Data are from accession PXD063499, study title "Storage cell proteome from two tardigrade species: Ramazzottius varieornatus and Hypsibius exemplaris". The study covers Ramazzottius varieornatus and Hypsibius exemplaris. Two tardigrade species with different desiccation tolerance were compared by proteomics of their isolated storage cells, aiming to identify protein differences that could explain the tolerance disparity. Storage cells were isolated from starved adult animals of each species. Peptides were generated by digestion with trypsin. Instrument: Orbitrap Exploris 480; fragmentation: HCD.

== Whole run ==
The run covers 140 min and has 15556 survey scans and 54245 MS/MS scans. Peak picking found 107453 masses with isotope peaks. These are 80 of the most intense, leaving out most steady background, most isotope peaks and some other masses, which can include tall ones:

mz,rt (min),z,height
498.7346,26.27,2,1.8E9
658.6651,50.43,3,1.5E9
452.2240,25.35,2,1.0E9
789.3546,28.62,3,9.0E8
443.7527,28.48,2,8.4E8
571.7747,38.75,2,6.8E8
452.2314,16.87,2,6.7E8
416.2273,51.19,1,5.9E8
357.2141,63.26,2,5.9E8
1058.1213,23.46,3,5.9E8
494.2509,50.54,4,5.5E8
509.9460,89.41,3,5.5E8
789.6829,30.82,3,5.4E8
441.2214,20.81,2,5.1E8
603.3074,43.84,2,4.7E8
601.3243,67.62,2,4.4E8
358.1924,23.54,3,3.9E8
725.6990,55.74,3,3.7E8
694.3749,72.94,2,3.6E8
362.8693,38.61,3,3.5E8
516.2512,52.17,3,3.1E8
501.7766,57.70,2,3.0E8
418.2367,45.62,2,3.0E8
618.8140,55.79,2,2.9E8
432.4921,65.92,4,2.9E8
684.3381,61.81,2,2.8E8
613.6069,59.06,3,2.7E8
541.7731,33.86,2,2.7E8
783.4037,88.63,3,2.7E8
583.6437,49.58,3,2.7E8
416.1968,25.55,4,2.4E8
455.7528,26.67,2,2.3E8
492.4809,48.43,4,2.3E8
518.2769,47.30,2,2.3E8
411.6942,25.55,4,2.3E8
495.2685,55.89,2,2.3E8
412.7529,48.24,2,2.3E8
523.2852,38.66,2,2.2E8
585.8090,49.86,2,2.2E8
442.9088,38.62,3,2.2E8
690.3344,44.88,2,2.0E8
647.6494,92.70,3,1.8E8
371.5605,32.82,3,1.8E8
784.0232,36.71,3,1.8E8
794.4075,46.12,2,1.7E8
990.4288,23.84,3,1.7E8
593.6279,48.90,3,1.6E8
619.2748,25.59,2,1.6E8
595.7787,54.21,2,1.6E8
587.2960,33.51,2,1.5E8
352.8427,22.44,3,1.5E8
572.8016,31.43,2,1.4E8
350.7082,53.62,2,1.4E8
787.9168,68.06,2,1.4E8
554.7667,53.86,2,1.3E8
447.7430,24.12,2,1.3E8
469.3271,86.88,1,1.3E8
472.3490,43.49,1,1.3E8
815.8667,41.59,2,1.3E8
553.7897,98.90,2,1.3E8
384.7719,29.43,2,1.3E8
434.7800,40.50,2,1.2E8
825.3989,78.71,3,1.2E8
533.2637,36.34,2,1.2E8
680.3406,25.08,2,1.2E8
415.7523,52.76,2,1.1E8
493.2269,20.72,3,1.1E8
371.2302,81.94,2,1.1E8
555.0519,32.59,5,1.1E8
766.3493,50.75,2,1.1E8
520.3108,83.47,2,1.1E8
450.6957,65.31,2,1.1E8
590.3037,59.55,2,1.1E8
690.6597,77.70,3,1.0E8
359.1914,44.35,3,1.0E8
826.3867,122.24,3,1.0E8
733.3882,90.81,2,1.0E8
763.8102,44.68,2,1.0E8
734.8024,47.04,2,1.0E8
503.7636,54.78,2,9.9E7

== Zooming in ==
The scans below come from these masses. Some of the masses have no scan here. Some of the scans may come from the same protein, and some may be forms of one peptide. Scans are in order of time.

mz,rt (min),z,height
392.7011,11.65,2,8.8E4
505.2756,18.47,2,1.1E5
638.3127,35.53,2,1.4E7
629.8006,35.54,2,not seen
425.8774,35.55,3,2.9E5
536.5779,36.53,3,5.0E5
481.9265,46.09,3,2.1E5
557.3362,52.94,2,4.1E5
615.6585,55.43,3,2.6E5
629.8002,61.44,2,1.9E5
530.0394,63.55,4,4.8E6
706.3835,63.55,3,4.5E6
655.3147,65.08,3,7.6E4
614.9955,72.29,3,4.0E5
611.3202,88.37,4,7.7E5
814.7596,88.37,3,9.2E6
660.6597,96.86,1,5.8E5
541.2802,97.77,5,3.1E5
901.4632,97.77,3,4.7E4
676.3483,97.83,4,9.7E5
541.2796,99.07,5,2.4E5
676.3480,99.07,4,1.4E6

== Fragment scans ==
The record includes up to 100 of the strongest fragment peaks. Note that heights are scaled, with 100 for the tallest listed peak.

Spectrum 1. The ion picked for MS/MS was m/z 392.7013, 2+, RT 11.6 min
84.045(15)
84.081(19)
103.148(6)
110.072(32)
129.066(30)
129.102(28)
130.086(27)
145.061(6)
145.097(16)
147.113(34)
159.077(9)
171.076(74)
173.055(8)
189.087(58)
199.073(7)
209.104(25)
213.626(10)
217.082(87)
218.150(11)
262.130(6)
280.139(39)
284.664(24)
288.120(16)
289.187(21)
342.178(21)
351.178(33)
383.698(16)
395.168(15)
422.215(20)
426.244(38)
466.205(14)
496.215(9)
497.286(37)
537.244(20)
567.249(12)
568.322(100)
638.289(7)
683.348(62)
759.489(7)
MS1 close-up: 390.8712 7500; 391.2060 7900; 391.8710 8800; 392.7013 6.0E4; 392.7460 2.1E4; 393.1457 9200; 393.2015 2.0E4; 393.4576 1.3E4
Proposed peptides: {"TDAAHAAK": "99%"}
Fragment assignments:
- 568.322: y6
- 217.082: b2
- 683.348: y7
- 189.087: a2
- 280.139: int(AAH)
- 426.244: y4
- 497.286: y5
- 147.113: y1
- 351.178: int(AAHA)
- 110.072: imm(H)
- 129.102: y1-H2O
- 130.086: y1-NH3
- 209.104: int(AH)
- 284.664: y6(2+)
- 342.178: y7(2+)
- 289.187: y3
- 84.081: imm(K-NH3)
- 383.698: prec-H2O(2+)
- 288.120: b3
- 395.168: int(DAAH)
- 567.249: b6
- 218.150: y2
- 213.626: y4(2+)
- 496.215: b5
- 638.289: b7
- 199.073: b2-H2O

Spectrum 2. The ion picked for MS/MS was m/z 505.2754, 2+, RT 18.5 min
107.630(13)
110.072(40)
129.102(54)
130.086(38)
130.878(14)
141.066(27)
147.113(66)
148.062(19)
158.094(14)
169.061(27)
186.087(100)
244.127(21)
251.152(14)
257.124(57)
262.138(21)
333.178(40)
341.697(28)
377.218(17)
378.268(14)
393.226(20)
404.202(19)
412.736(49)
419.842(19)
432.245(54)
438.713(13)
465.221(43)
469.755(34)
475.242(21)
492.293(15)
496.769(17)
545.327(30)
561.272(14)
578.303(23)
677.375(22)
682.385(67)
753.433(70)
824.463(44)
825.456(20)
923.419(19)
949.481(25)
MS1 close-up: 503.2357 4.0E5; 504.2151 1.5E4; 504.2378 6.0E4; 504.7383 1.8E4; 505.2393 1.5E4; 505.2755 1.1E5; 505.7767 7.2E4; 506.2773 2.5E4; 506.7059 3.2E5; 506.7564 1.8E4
Proposed peptides: {"ANAAHIVADK": "99%"}
Fragment assignments:
- 186.087: b2
- 753.433: y7
- 682.385: y6
- 147.113: y1
- 257.124: b3
- 129.102: y1-H2O
- 432.245: y4
- 412.736: y8(2+)
- 824.463: y8
- 465.221: b5
- 110.072: imm(H)
- 333.178: y3
- 130.086: y1-NH3
- 469.755: y9(2+)
- 545.327: y5
- 341.697: y6(2+)
- 169.061: b2-NH3
- 578.303: b6
- 677.375: b7
- 262.138: y2
- 244.127: y2-H2O
- 393.226: int(AAHI)
- 377.218: y7(2+)
- 496.769: prec-NH3(2+)
- 251.152: int(HI)
- 561.272: b6-NH3
- 158.094: a2

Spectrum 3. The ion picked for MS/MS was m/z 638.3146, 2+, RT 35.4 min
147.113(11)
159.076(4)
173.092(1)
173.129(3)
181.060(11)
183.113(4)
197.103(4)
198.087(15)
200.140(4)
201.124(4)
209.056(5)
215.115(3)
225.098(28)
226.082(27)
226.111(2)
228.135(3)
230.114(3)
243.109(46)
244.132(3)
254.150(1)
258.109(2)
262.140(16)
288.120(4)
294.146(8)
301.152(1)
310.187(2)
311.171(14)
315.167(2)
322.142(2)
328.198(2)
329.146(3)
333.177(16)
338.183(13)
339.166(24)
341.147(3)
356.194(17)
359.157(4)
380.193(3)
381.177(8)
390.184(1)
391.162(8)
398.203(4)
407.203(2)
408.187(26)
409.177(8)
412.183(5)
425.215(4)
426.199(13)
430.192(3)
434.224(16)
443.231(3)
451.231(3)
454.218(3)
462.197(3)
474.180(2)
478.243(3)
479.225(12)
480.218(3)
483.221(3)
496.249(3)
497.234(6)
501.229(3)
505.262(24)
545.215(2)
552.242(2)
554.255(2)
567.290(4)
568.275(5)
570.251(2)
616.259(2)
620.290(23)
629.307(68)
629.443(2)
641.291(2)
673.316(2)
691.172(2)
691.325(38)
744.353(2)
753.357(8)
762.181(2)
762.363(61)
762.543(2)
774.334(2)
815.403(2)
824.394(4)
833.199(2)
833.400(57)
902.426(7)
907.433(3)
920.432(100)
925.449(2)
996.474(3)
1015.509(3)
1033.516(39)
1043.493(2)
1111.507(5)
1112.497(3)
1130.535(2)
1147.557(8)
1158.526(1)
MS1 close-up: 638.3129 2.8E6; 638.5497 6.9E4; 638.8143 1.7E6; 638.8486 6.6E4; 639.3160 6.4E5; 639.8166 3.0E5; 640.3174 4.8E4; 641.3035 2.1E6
Proposed peptides: {"QNLSAAADATADK": "99%"}
Fragment assignments:
- 920.432: y10
- 629.307: prec-H2O(2+)
- 762.363: y8
- 833.400: y9
- 243.109: b2
- 1033.516: y11
- 691.325: y7
- 225.098: b2-H2O
- 226.082: b2-NH3
- 339.166: b3-NH3
- 505.262: y5
- 620.290: y6
- 356.194: b3
- 333.177: y3
- 262.140: y2
- 434.224: y4
- 338.183: b3-H2O
- 426.199: b4-NH3
- 147.113: y1
- 1147.557: y12
- 753.357: b8-H2O
- 902.426: y10-H2O
- 497.234: b5-NH3
- 1111.507: b12-H2O
- 568.275: b6-NH3
- 288.120: int(DAT)
- 183.113: int(LS-H2O)
- 425.215: b4-H2O
- 200.140: int(NL-CO)
- 159.076: int(SA)
- 359.157: int(ADAT)
- 567.290: b6-H2O
- 824.394: b9-H2O
- 201.124: int(LS)
- 173.129: int(LS-CO)
- 329.146: int(AAAD)
- 496.249: b5-H2O
- 244.132: y2-H2O
- 230.114: int(SAA)
- 228.135: int(NL)
- 996.474: b11-H2O
- 1015.509: y11-H2O
- 215.115: a2
- 744.353: y8-H2O
- 673.316: y7-H2O
- 315.167: y3-H2O
- 258.109: int(AAD)
- 1130.535: y12-NH3
- 328.198: a3
- 301.152: int(SAAA)
- 173.092: int(AT)

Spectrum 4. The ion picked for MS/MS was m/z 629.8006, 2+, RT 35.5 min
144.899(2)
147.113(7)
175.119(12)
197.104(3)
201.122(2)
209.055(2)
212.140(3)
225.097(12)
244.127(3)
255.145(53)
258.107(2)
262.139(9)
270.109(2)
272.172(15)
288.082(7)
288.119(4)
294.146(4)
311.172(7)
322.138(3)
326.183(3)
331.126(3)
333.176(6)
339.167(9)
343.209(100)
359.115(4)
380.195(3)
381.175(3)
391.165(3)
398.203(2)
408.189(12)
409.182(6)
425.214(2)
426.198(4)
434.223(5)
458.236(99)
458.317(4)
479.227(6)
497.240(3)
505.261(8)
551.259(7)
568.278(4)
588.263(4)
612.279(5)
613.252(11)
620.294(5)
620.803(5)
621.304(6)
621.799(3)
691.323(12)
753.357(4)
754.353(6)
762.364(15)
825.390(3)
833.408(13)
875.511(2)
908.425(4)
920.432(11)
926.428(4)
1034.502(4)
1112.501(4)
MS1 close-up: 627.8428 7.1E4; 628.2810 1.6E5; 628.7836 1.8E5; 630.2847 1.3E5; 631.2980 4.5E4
Against scan 3, the neutral mass is about 17.03 Da lighter. The peaks in common include scan 3's y3, y4, y5, y6, y7, y8, y9 and y10. Shifted by that mass: scan 3's b3 to 339.167.
Proposed peptides: {"[Gln->pyro-Glu]-QNLSAAADATADK": "99%"}
Fragment assignments:
- 762.364: y8
- 833.408: y9
- 408.189: b4-H2O
- 691.323: y7
- 920.432: y10
- 262.139: y2
- 339.167: b3
- 505.261: y5
- 147.113: y1
- 311.172: a3
- 621.304: b7-H2O
- 333.176: y3
- 479.227: b5-H2O
- 620.294: y6
- 434.223: y4
- 620.803: prec-H2O(2+)
- 426.198: b4
- 908.425: b10-H2O
- 568.278: b6
- 926.428: b10
- 1112.501: b12
- 288.119: int(DAT)
- 825.390: b9
- 497.240: b5
- 322.138: b3-NH3
- 244.127: y2-H2O
- 209.055: b2-NH3
- 258.107: int(AAD)
- 270.109: int(DAT-H2O)
- 398.203: a4

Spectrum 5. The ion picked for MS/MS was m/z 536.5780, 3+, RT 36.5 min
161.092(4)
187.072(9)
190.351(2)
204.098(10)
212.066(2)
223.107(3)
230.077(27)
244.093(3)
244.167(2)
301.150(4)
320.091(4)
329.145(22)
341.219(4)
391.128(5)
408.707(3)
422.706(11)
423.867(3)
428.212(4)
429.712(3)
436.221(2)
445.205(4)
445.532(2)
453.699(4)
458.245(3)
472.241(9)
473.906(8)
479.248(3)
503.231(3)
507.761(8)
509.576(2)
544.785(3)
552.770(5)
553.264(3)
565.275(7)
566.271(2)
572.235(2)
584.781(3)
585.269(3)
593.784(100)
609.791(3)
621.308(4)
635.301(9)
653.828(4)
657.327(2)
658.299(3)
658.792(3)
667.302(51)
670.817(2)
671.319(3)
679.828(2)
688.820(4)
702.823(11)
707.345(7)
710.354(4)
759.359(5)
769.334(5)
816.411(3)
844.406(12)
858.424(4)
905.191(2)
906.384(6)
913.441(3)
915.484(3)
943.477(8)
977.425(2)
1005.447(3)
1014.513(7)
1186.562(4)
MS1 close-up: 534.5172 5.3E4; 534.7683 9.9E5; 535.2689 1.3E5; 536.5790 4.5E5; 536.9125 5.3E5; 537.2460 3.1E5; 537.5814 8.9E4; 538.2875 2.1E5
Proposed peptides: {"DNVVHAAHVAGDM[Oxidation]AAN": "99%"}
Fragment assignments:
- 593.784: b12(2+)
- 667.302: b13(2+)
- 230.077: b2
- 329.145: b3
- 844.406: b8
- 422.706: b8(2+)
- 702.823: b14(2+)
- 204.098: y2
- 187.072: y2-NH3
- 472.241: b9(2+)
- 943.477: b9
- 507.761: b10(2+)
- 1014.513: b10
- 707.345: b7
- 565.275: b5
- 391.128: int(AGDM[Oxidation])
- 428.212: b4
- 320.091: int(GDM[Oxidation])
- 1186.562: b12
- 301.150: a3
- 915.484: a9
- 584.781: b12-H2O(2+)
- 816.411: a8
- 244.093: int(AGD)
- 658.792: b13-NH3(2+)
- 585.269: b12-NH3(2+)
- 658.299: b13-H2O(2+)
- 212.066: b2-H2O

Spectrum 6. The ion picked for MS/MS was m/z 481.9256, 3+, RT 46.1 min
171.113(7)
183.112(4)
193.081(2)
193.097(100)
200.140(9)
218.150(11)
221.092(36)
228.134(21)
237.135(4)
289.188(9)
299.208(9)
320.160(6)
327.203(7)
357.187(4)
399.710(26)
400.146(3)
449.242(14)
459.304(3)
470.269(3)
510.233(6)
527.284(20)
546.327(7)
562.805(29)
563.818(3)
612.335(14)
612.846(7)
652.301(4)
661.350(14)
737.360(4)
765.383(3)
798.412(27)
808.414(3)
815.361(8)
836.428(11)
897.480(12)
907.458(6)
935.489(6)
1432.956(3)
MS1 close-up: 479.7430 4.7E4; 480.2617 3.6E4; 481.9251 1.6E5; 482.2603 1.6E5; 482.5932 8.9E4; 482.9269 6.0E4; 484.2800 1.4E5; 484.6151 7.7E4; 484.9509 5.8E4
Proposed peptides: {"GYVAGVVHDSAVAAK": "99%"}
Fragment assignments:
- 193.097: a2
- 221.092: b2
- 562.805: y12(2+)
- 798.412: y8
- 399.710: y8(2+)
- 228.134: int(VAG)
- 527.284: y11(2+)
- 612.335: y13(2+)
- 661.350: y7
- 449.242: y9(2+)
- 897.480: y9
- 218.150: y2
- 289.188: y3
- 200.140: y2-H2O
- 327.203: int(VAGV)
- 171.113: int(VA)
- 546.327: y6
- 320.160: b3
- 237.135: int(VH)

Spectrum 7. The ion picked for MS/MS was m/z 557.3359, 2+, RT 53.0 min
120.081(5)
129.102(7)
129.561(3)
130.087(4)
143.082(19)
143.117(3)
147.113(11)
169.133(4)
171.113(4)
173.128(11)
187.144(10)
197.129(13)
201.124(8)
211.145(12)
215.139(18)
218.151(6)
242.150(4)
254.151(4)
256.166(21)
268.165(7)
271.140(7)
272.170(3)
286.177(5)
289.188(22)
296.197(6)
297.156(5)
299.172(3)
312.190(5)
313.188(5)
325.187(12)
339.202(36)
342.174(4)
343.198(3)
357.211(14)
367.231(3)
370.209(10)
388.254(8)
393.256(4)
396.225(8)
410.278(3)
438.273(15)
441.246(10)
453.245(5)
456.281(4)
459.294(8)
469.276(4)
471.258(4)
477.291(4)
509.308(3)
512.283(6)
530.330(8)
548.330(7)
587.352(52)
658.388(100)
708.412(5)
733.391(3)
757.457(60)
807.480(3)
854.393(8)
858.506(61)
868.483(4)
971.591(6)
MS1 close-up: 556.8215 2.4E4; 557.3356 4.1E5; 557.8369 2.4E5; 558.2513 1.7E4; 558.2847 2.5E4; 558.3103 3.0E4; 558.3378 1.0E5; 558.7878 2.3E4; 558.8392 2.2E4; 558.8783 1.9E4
Proposed peptides: {"AALTVAGAAVAAK": "99%"}
Fragment assignments:
- 658.388: y8
- 858.506: y10
- 757.457: y9
- 587.352: y7
- 339.202: b4-H2O
- 289.188: y3
- 256.166: b3
- 143.082: b2
- 215.139: int(LT)
- 438.273: b5-H2O
- 357.211: b4
- 197.129: int(LT-H2O)
- 147.113: y1
- 187.144: int(LT-CO)
- 388.254: y4
- 201.124: y2-NH3
- 530.330: y6
- 459.294: y5
- 271.140: int(AGAA)
- 268.165: int(ALT-H2O)
- 129.102: y1-H2O
- 548.330: prec-H2O(2+)
- 971.591: y11
- 218.151: y2
- 286.177: int(ALT)
- 313.188: int(AAVA)
- 456.281: b5
- 242.150: int(AAV)
- 171.113: int(VA)
- 477.291: y11-H2O(2+)
- 130.087: y1-NH3
- 299.172: int(VAGA)
- 509.308: b6-H2O
- 143.117: int(VA-CO)
- 807.480: b10-H2O

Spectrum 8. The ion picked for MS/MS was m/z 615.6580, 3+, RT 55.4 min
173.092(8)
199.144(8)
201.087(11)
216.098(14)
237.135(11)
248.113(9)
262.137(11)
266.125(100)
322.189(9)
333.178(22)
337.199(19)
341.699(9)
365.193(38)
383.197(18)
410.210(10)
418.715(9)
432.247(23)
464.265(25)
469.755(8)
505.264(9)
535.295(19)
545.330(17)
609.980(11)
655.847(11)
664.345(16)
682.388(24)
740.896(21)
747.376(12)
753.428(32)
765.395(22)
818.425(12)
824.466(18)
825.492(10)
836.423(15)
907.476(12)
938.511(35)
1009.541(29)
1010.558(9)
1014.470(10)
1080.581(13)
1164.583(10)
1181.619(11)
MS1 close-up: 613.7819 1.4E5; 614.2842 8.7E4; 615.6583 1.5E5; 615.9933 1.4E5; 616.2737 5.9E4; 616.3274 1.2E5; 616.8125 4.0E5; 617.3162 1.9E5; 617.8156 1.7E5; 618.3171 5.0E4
Compared with scan 2, the neutral mass is about 835.42 Da heavier. The peaks in common include that scan's y3, y4, y5, y6, y6(2+), y7, y8 and y9(2+).
Proposed peptides: {"AGHVVAETAANAAHIVADK": "99%"}
Fragment assignments:
- 266.125: b3
- 365.193: b4
- 938.511: y9
- 753.428: y7
- 1009.541: y10
- 464.265: b5
- 682.388: y6
- 432.247: y4
- 333.178: y3
- 765.395: b8
- 740.896: y15(2+)
- 535.295: b6
- 337.199: a4
- 383.197: b8(2+)
- 824.466: y8
- 545.330: y5
- 664.345: b7
- 836.423: b9
- 1080.581: y11
- 747.376: b8-H2O
- 907.476: b10
- 818.425: b9-H2O
- 655.847: y13(2+)
- 1181.619: y12
- 237.135: int(HV)
- 201.087: int(AE)
- 262.137: y2
- 609.980: prec-NH3(3+)
- 1164.583: y12-NH3
- 341.699: y6(2+)
- 248.113: b3-H2O
- 322.189: int(AHI)
- 418.715: b9(2+)
- 173.092: int(TA)
- 469.755: y9(2+)
- 199.144: int(VV)

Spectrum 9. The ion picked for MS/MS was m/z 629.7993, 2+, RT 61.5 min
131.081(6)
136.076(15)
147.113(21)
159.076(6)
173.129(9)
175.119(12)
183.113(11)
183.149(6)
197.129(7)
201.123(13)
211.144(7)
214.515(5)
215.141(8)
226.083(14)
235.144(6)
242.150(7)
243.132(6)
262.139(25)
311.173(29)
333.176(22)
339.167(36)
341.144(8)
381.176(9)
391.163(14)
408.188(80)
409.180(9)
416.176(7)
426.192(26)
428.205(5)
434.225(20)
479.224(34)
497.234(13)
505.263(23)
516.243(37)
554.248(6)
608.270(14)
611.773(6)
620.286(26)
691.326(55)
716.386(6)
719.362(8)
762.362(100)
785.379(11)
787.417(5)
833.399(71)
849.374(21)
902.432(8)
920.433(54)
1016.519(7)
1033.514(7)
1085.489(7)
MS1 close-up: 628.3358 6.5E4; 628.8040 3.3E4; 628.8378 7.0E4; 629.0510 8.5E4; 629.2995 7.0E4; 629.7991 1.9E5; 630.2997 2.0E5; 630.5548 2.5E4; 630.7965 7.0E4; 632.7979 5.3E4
Same precursor as scan 4, but 26 min later. The peaks in common include that scan's y3, y4, y5, y6, y7, y8, y9 and y10.
Proposed peptides: {"[Gln->pyro-Glu]-QNLSAAADATADK": "99%"}
Fragment assignments:
- 762.362: y8
- 408.188: b4-H2O
- 833.399: y9
- 691.326: y7
- 920.433: y10
- 339.167: b3
- 479.224: b5-H2O
- 311.173: a3
- 620.286: y6
- 426.192: b4
- 262.139: y2
- 505.263: y5
- 333.176: y3
- 147.113: y1
- 434.225: y4
- 226.083: b2
- 497.234: b5
- 201.123: int(LS)
- 183.113: int(LS-H2O)
- 173.129: int(LS-CO)
- 902.432: y10-H2O
- 1033.514: y11
- 159.076: int(SA)
- 131.081: int(SA-CO)

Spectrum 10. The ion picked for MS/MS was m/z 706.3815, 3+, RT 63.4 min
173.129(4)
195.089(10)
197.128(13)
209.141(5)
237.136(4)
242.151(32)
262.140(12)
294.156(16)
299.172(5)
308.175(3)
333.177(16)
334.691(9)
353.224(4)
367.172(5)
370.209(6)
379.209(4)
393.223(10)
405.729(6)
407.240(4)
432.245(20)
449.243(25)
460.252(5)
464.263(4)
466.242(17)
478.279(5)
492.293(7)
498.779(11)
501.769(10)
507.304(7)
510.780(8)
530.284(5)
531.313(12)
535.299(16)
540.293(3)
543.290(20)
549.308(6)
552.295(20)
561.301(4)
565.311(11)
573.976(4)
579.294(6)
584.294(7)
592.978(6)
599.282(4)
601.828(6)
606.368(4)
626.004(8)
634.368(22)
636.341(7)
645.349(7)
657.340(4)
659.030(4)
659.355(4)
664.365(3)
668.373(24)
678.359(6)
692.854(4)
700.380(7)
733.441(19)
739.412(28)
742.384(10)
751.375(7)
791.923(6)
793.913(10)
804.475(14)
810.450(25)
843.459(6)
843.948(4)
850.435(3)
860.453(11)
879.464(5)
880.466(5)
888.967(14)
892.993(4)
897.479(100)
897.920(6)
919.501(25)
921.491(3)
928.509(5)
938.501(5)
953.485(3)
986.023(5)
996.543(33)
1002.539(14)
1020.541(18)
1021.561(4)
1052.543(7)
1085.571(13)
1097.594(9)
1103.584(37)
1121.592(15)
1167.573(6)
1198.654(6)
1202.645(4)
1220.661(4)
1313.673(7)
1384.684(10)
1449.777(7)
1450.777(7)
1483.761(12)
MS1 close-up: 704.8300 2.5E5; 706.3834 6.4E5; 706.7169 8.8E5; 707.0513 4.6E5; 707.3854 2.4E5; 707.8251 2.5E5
Proposed peptides: {"AAVVGHVVADTTVSAAHVVADK": "99%"}
Fragment assignments:
- 897.479: y9
- 1103.584: b12-H2O
- 996.543: y10
- 242.151: b3
- 739.412: y7
- 919.501: b10
- 449.243: y9(2+)
- 810.450: y8
- 668.373: y6
- 634.368: b7
- 552.295: b12-H2O(2+)
- 432.245: y4
- 733.441: b8
- 1020.541: b11
- 294.156: int(VGH)
- 333.177: y3
- 535.299: b6
- 1121.592: b12
- 1002.539: b11-H2O
- 888.967: y18(2+)
- 804.475: b9
- 1483.761: y15
- 262.140: y2
- 531.313: y5
- 860.453: y17(2+)
- 498.779: y10(2+)
- 393.223: int(VVGH)
- 195.089: int(GH)
- 742.384: y15(2+)
- 793.913: b17(2+)
- 501.769: b11-H2O(2+)
- 1097.594: y11
- 334.691: y6(2+)
- 510.780: b11(2+)
- 626.004: y19(3+)
- 1450.777: b16 M+1
- 1449.777: b16
- 700.380: prec-H2O(3+)
- 1313.673: y13
- 507.304: a6
- 645.349: b14-H2O(2+)
- 370.209: y7(2+)
- 601.828: b13-H2O(2+)
- 405.729: y8(2+)
- 843.459: b18(2+)
- 549.308: y11(2+)
- 791.923: y16(2+)
- 1198.654: y12
- 938.501: y19(2+)
- 880.466: y9-NH3
- 367.172: int(SAAH)
- 986.023: b21(2+)
- 209.141: int(HV-CO)
- 879.464: y9-H2O
- 928.509: b20(2+)
- 460.252: b10(2+)
- 892.993: b19(2+)
- 659.030: y20(3+)
- 1202.645: b13-H2O
- 407.240: int(HVVA)
- 692.854: y14(2+)
- 237.136: int(HV)
- 657.340: y13(2+)
- 379.209: int(AAHV)
- 561.301: b12(2+)
- 1220.661: b13
- 540.293: y11-H2O(2+)

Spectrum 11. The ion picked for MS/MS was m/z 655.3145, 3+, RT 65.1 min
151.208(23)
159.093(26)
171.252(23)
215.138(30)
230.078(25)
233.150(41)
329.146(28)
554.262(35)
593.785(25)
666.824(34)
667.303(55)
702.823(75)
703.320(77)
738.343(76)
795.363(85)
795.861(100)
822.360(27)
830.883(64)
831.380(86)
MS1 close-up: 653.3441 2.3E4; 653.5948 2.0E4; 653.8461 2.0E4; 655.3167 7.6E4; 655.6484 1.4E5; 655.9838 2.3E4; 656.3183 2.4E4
Compared with scan 5, the neutral mass is about 356.21 Da heavier. The peaks in common include that scan's b2, b3, b12(2+), b13(2+) and b14(2+).
Proposed peptides: {"DNVVHAAHVAGDM[Oxidation]AANAALT": "90%"}
Fragment assignments:
- 795.861: b16(2+) M+1
- 831.380: b17(2+) M+1
- 795.363: b16(2+)
- 703.320: b14(2+) M+1
- 738.343: b15(2+)
- 702.823: b14(2+)
- 830.883: b17(2+)
- 667.303: b13(2+)
- 233.150: y2
- 215.138: y2-H2O
- 329.146: b3
- 822.360: b17-NH3(2+)
- 230.078: b2
- 593.785: b12(2+)

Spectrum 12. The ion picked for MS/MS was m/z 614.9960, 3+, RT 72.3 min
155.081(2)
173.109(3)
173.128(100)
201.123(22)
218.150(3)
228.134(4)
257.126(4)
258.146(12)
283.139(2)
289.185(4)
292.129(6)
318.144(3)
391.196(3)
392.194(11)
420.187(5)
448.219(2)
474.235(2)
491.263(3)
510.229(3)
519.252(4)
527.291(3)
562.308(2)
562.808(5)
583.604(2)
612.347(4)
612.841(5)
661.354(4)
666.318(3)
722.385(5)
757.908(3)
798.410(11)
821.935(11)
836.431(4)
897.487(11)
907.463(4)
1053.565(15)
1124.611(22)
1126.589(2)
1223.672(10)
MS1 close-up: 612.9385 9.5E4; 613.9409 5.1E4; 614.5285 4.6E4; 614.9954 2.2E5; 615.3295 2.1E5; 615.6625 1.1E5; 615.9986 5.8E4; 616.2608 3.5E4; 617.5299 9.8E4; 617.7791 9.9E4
Compared with scan 6, the neutral mass is about 399.21 Da heavier. The peaks in common include that scan's y2, y3, y7, y8, y9, y11(2+), y12(2+) and y13(2+).
Proposed peptides: {"TVGAAGYVAGVVHDSAVAAK": "99%"}
Fragment assignments:
- 173.128: a2
- 1124.611: y12
- 201.123: b2
- 1053.565: y11
- 258.146: b3
- 897.487: y9
- 821.935: y18(2+)
- 798.410: y8
- 1223.672: y13
- 292.129: int(AGY)
- 562.808: y12(2+)
- 722.385: y15(2+)
- 289.185: y3
- 661.354: y7
- 612.347: y13(2+)
- 228.134: int(VGA)
- 257.126: int(GAAG)
- 757.908: y16(2+)
- 391.196: y8-NH3(2+)
- 527.291: y11(2+)
- 218.150: y2

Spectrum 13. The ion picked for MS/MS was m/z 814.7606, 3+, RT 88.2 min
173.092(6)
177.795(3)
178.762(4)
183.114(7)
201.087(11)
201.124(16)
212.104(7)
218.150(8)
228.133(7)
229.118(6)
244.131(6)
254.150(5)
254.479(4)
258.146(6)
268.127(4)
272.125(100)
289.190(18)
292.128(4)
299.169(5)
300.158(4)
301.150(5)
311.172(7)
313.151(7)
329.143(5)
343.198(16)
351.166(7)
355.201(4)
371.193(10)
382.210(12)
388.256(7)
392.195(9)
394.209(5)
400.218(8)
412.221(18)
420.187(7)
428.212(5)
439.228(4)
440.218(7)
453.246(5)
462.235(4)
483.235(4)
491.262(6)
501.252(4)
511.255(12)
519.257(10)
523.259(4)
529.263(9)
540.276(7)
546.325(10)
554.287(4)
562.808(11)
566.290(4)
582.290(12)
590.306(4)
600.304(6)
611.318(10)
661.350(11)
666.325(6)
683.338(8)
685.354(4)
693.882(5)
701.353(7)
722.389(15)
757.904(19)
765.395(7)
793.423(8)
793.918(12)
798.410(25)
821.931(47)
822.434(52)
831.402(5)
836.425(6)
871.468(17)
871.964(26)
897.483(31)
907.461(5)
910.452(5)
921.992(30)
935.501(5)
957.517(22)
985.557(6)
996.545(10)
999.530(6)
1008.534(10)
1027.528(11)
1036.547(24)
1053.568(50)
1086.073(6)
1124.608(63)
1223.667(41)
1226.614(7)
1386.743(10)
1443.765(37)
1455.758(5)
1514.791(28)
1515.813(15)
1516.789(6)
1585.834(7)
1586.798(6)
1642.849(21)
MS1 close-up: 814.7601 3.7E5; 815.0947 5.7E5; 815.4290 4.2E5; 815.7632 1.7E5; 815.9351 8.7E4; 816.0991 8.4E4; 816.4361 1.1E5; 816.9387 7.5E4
Relative to scan 12, the neutral mass is about 599.29 Da heavier. Shared peaks include scan 12's y9, y11, y12, y12(2+), y13, y15(2+), y16(2+) and y18(2+).
Proposed peptides: {"AAEVGTATVGAAGYVAGVVHDSAVAAK": "99%"}
Fragment assignments:
- 272.125: b3
- 1124.608: y12
- 822.434: y18(2+) M+1
- 1053.568: y11
- 821.931: y18(2+)
- 1223.667: y13
- 1443.765: y15
- 897.483: y9
- 921.992: y20(2+)
- 1514.791: y16
- 871.964: y19(2+) M+1
- 798.410: y8
- 1036.547: y23(2+)
- 957.517: y21(2+)
- 1642.849: y18
- 757.904: y16(2+)
- 289.190: y3
- 871.468: y19(2+)
- 343.198: a4
- 201.124: y2-NH3
- 722.389: y15(2+)
- 582.290: b7-H2O
- 793.918: y17(2+) M+1
- 511.255: b6-H2O
- 661.350: y7
- 201.087: int(AE)
- 562.808: y12(2+)
- 1027.528: y23-H2O(2+)
- 1386.743: y14
- 546.325: y6
- 371.193: b4
- 996.545: y10
- 529.263: b6
- 218.150: y2
- 683.338: b8-H2O
- 400.218: a5
- 793.423: y17(2+)
- 228.133: int(VGA)
- 701.353: b8
- 1585.834: y17
- 388.256: y4
- 229.118: int(EV)
- 600.304: b7
- 258.146: int(VGT)
- 244.131: a3
- 1086.073: y24(2+)
- 173.092: int(TA)
- 910.452: b11-H2O
- 693.882: y14(2+)
- 428.212: b5
- 299.169: int(VGAA)
- 292.128: int(AGY)
- 685.354: y14-NH3(2+)
- 554.287: y12-NH3(2+)
- 300.158: int(AEV)

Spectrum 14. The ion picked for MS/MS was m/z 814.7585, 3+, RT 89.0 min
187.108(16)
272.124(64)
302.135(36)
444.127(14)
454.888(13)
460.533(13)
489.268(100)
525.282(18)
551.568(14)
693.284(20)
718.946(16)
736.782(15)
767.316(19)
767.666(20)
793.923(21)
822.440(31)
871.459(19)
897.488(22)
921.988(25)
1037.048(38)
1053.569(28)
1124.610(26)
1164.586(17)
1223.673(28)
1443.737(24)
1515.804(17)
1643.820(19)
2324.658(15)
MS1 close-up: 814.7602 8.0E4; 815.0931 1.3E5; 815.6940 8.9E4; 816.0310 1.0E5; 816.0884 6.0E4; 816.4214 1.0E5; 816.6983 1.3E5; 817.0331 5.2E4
The same precursor as scan 13. The peaks in common include scan 13's b3, y9, y11, y12, y13, y15, y19(2+) and y20(2+).
Proposed peptides: {"AAEVGTATVGAAGYVAGVVHDSAVAAK": "90%"}
Fragment assignments:
- 272.124: b3
- 1223.673: y13
- 1053.569: y11
- 1124.610: y12
- 921.988: y20(2+)
- 1443.737: y15
- 897.488: y9
- 871.459: y19(2+)

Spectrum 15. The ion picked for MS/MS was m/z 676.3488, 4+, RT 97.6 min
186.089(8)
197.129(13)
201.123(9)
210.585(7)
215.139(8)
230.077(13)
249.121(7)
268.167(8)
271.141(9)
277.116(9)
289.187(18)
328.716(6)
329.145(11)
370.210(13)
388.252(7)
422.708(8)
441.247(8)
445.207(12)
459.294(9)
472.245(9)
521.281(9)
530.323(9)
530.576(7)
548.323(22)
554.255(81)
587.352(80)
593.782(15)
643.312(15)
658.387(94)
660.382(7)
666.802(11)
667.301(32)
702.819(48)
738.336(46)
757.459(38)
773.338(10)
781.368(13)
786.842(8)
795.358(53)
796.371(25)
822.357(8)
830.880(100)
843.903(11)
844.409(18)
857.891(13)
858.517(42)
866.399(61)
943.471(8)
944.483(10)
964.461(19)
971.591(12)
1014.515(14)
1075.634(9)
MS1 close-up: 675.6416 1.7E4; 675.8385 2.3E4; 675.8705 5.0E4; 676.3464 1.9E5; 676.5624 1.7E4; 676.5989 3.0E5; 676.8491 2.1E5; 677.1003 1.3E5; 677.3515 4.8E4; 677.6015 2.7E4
Against scan 11, the neutral mass is about 738.44 Da heavier. The peaks in common include that scan's b2, b3, b12(2+), b13(2+), b14(2+), b15(2+), b16(2+) and b17(2+). Moved by the same mass: that scan's y2 to 971.591 (y11 here).
Proposed peptides: {"DNVVHAAHVAGDM[Oxidation]AANAALTVAGAAVAAK": "99%"}
Fragment assignments:
- 830.880: b17(2+)
- 658.387: y8
- 554.255: b17(3+)
- 587.352: y7
- 866.399: b18(2+)
- 795.358: b16(2+)
- 702.819: b14(2+)
- 738.336: b15(2+)
- 858.517: y10
- 757.459: y9
- 667.301: b13(2+)
- 548.323: y13-H2O(2+)
- 964.461: b20-H2O(2+)
- 844.409: b8
- 289.187: y3
- 593.782: b12(2+)
- 1014.515: b10
- 230.077: b2
- 197.129: int(LT-H2O)
- 857.891: b18-NH3(2+)
- 370.210: int(NAAL)
- 445.207: b13(3+)
- 971.591: y11
- 329.145: b3
- 459.294: y5
- 530.323: y6
- 472.245: b9(2+)
- 201.123: y2-NH3
- 271.141: int(AGAA)
- 215.139: int(LT)
- 943.471: b9
- 822.357: b17-NH3(2+)
- 186.089: int(AN)
- 786.842: b16-NH3(2+)
- 422.708: b8(2+)
- 530.576: b16(3+)
- 388.252: y4

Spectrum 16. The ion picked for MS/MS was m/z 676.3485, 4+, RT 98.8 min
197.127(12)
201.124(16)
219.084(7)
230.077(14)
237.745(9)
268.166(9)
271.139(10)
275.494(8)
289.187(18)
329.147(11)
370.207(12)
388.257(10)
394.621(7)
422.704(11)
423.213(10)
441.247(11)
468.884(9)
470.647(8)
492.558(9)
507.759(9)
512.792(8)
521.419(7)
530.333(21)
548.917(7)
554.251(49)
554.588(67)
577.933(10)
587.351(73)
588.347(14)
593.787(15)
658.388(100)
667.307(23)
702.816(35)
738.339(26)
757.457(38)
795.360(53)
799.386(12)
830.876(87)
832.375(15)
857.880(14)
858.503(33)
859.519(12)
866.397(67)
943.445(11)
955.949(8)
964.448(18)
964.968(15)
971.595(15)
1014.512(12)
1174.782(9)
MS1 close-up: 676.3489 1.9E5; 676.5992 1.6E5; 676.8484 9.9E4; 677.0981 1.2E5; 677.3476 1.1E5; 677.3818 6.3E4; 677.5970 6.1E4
Same precursor as scan 15. Recurring here: that scan's y3, y4, y6, y7, y8, y9, y10 and y11.
Proposed peptides: {"DNVVHAAHVAGDM[Oxidation]AANAALTVAGAAVAAK": "99%"}
Fragment assignments:
- 658.388: y8
- 830.876: b17(2+)
- 587.351: y7
- 554.588: b17(3+) M+1
- 866.397: b18(2+)
- 795.360: b16(2+)
- 554.251: b17(3+)
- 757.457: y9
- 702.816: b14(2+)
- 858.503: y10
- 738.339: b15(2+)
- 667.307: b13(2+)
- 530.333: y6
- 964.448: b20-H2O(2+)
- 289.187: y3
- 201.124: y2-NH3
- 593.787: b12(2+)
- 971.595: y11
- 230.077: b2
- 857.880: b18-NH3(2+)
- 370.207: int(NAAL)
- 1014.512: b10
- 422.704: b8(2+)
- 329.147: b3
- 388.257: y4
- 577.933: b18(3+)
- 271.139: int(AGAA)
- 468.884: b14(3+)
- 492.558: b15(3+)
- 507.759: b10(2+)

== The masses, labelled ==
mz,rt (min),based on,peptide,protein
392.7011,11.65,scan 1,TDAAHAAK,LEA5 (A0A1D1W653)
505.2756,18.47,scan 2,ANAAHIVADK,LEA5 (A0A1D1W653)
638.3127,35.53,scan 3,QNLSAAADATADK,LEA5 (A0A1D1W653)
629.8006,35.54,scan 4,[Gln->pyro-Glu]-QNLSAAADATADK,LEA5 (A0A1D1W653)
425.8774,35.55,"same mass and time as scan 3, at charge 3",QNLSAAADATADK,LEA5 (A0A1D1W653)
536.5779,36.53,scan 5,DNVVHAAHVAGDM[Oxidation]AAN,LEA5 (A0A1D1W653)
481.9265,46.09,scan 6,GYVAGVVHDSAVAAK,LEA5 (A0A1D1W653)
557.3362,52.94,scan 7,AALTVAGAAVAAK,LEA5 (A0A1D1W653)
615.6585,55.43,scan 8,AGHVVAETAANAAHIVADK,LEA5 (A0A1D1W653)
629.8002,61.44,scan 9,[Gln->pyro-Glu]-QNLSAAADATADK,LEA5 (A0A1D1W653)
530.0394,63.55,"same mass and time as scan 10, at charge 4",AAVVGHVVADTTVSAAHVVADK,LEA5 (A0A1D1W653)
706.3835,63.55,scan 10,AAVVGHVVADTTVSAAHVVADK,LEA5 (A0A1D1W653)
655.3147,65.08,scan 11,DNVVHAAHVAGDM[Oxidation]AANAALT,LEA5 (A0A1D1W653)
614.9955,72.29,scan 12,TVGAAGYVAGVVHDSAVAAK,LEA5 (A0A1D1W653)
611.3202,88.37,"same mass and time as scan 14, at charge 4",AAEVGTATVGAAGYVAGVVHDSAVAAK,LEA5 (A0A1D1W653)
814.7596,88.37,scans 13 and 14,AAEVGTATVGAAGYVAGVVHDSAVAAK,LEA5 (A0A1D1W653)
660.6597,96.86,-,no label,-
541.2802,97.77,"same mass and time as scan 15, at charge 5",DNVVHAAHVAGDM[Oxidation]AANAALTVAGAAVAAK,LEA5 (A0A1D1W653)
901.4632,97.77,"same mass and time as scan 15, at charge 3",DNVVHAAHVAGDM[Oxidation]AANAALTVAGAAVAAK,LEA5 (A0A1D1W653)
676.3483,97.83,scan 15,DNVVHAAHVAGDM[Oxidation]AANAALTVAGAAVAAK,LEA5 (A0A1D1W653)
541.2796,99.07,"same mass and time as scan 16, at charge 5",DNVVHAAHVAGDM[Oxidation]AANAALTVAGAAVAAK,LEA5 (A0A1D1W653)
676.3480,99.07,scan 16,DNVVHAAHVAGDM[Oxidation]AANAALTVAGAAVAAK,LEA5 (A0A1D1W653)

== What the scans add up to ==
- Scans 1, 2, 3, 4, 5, 6, 7, 8, 9, 10, 11, 12, 13, 14, 15 and 16: 12 peptides of LEA5 (RvY_18026-1, A0A1D1W653). These scans cover residues 266-313, 325-353 and 374-414 of its 657 residues.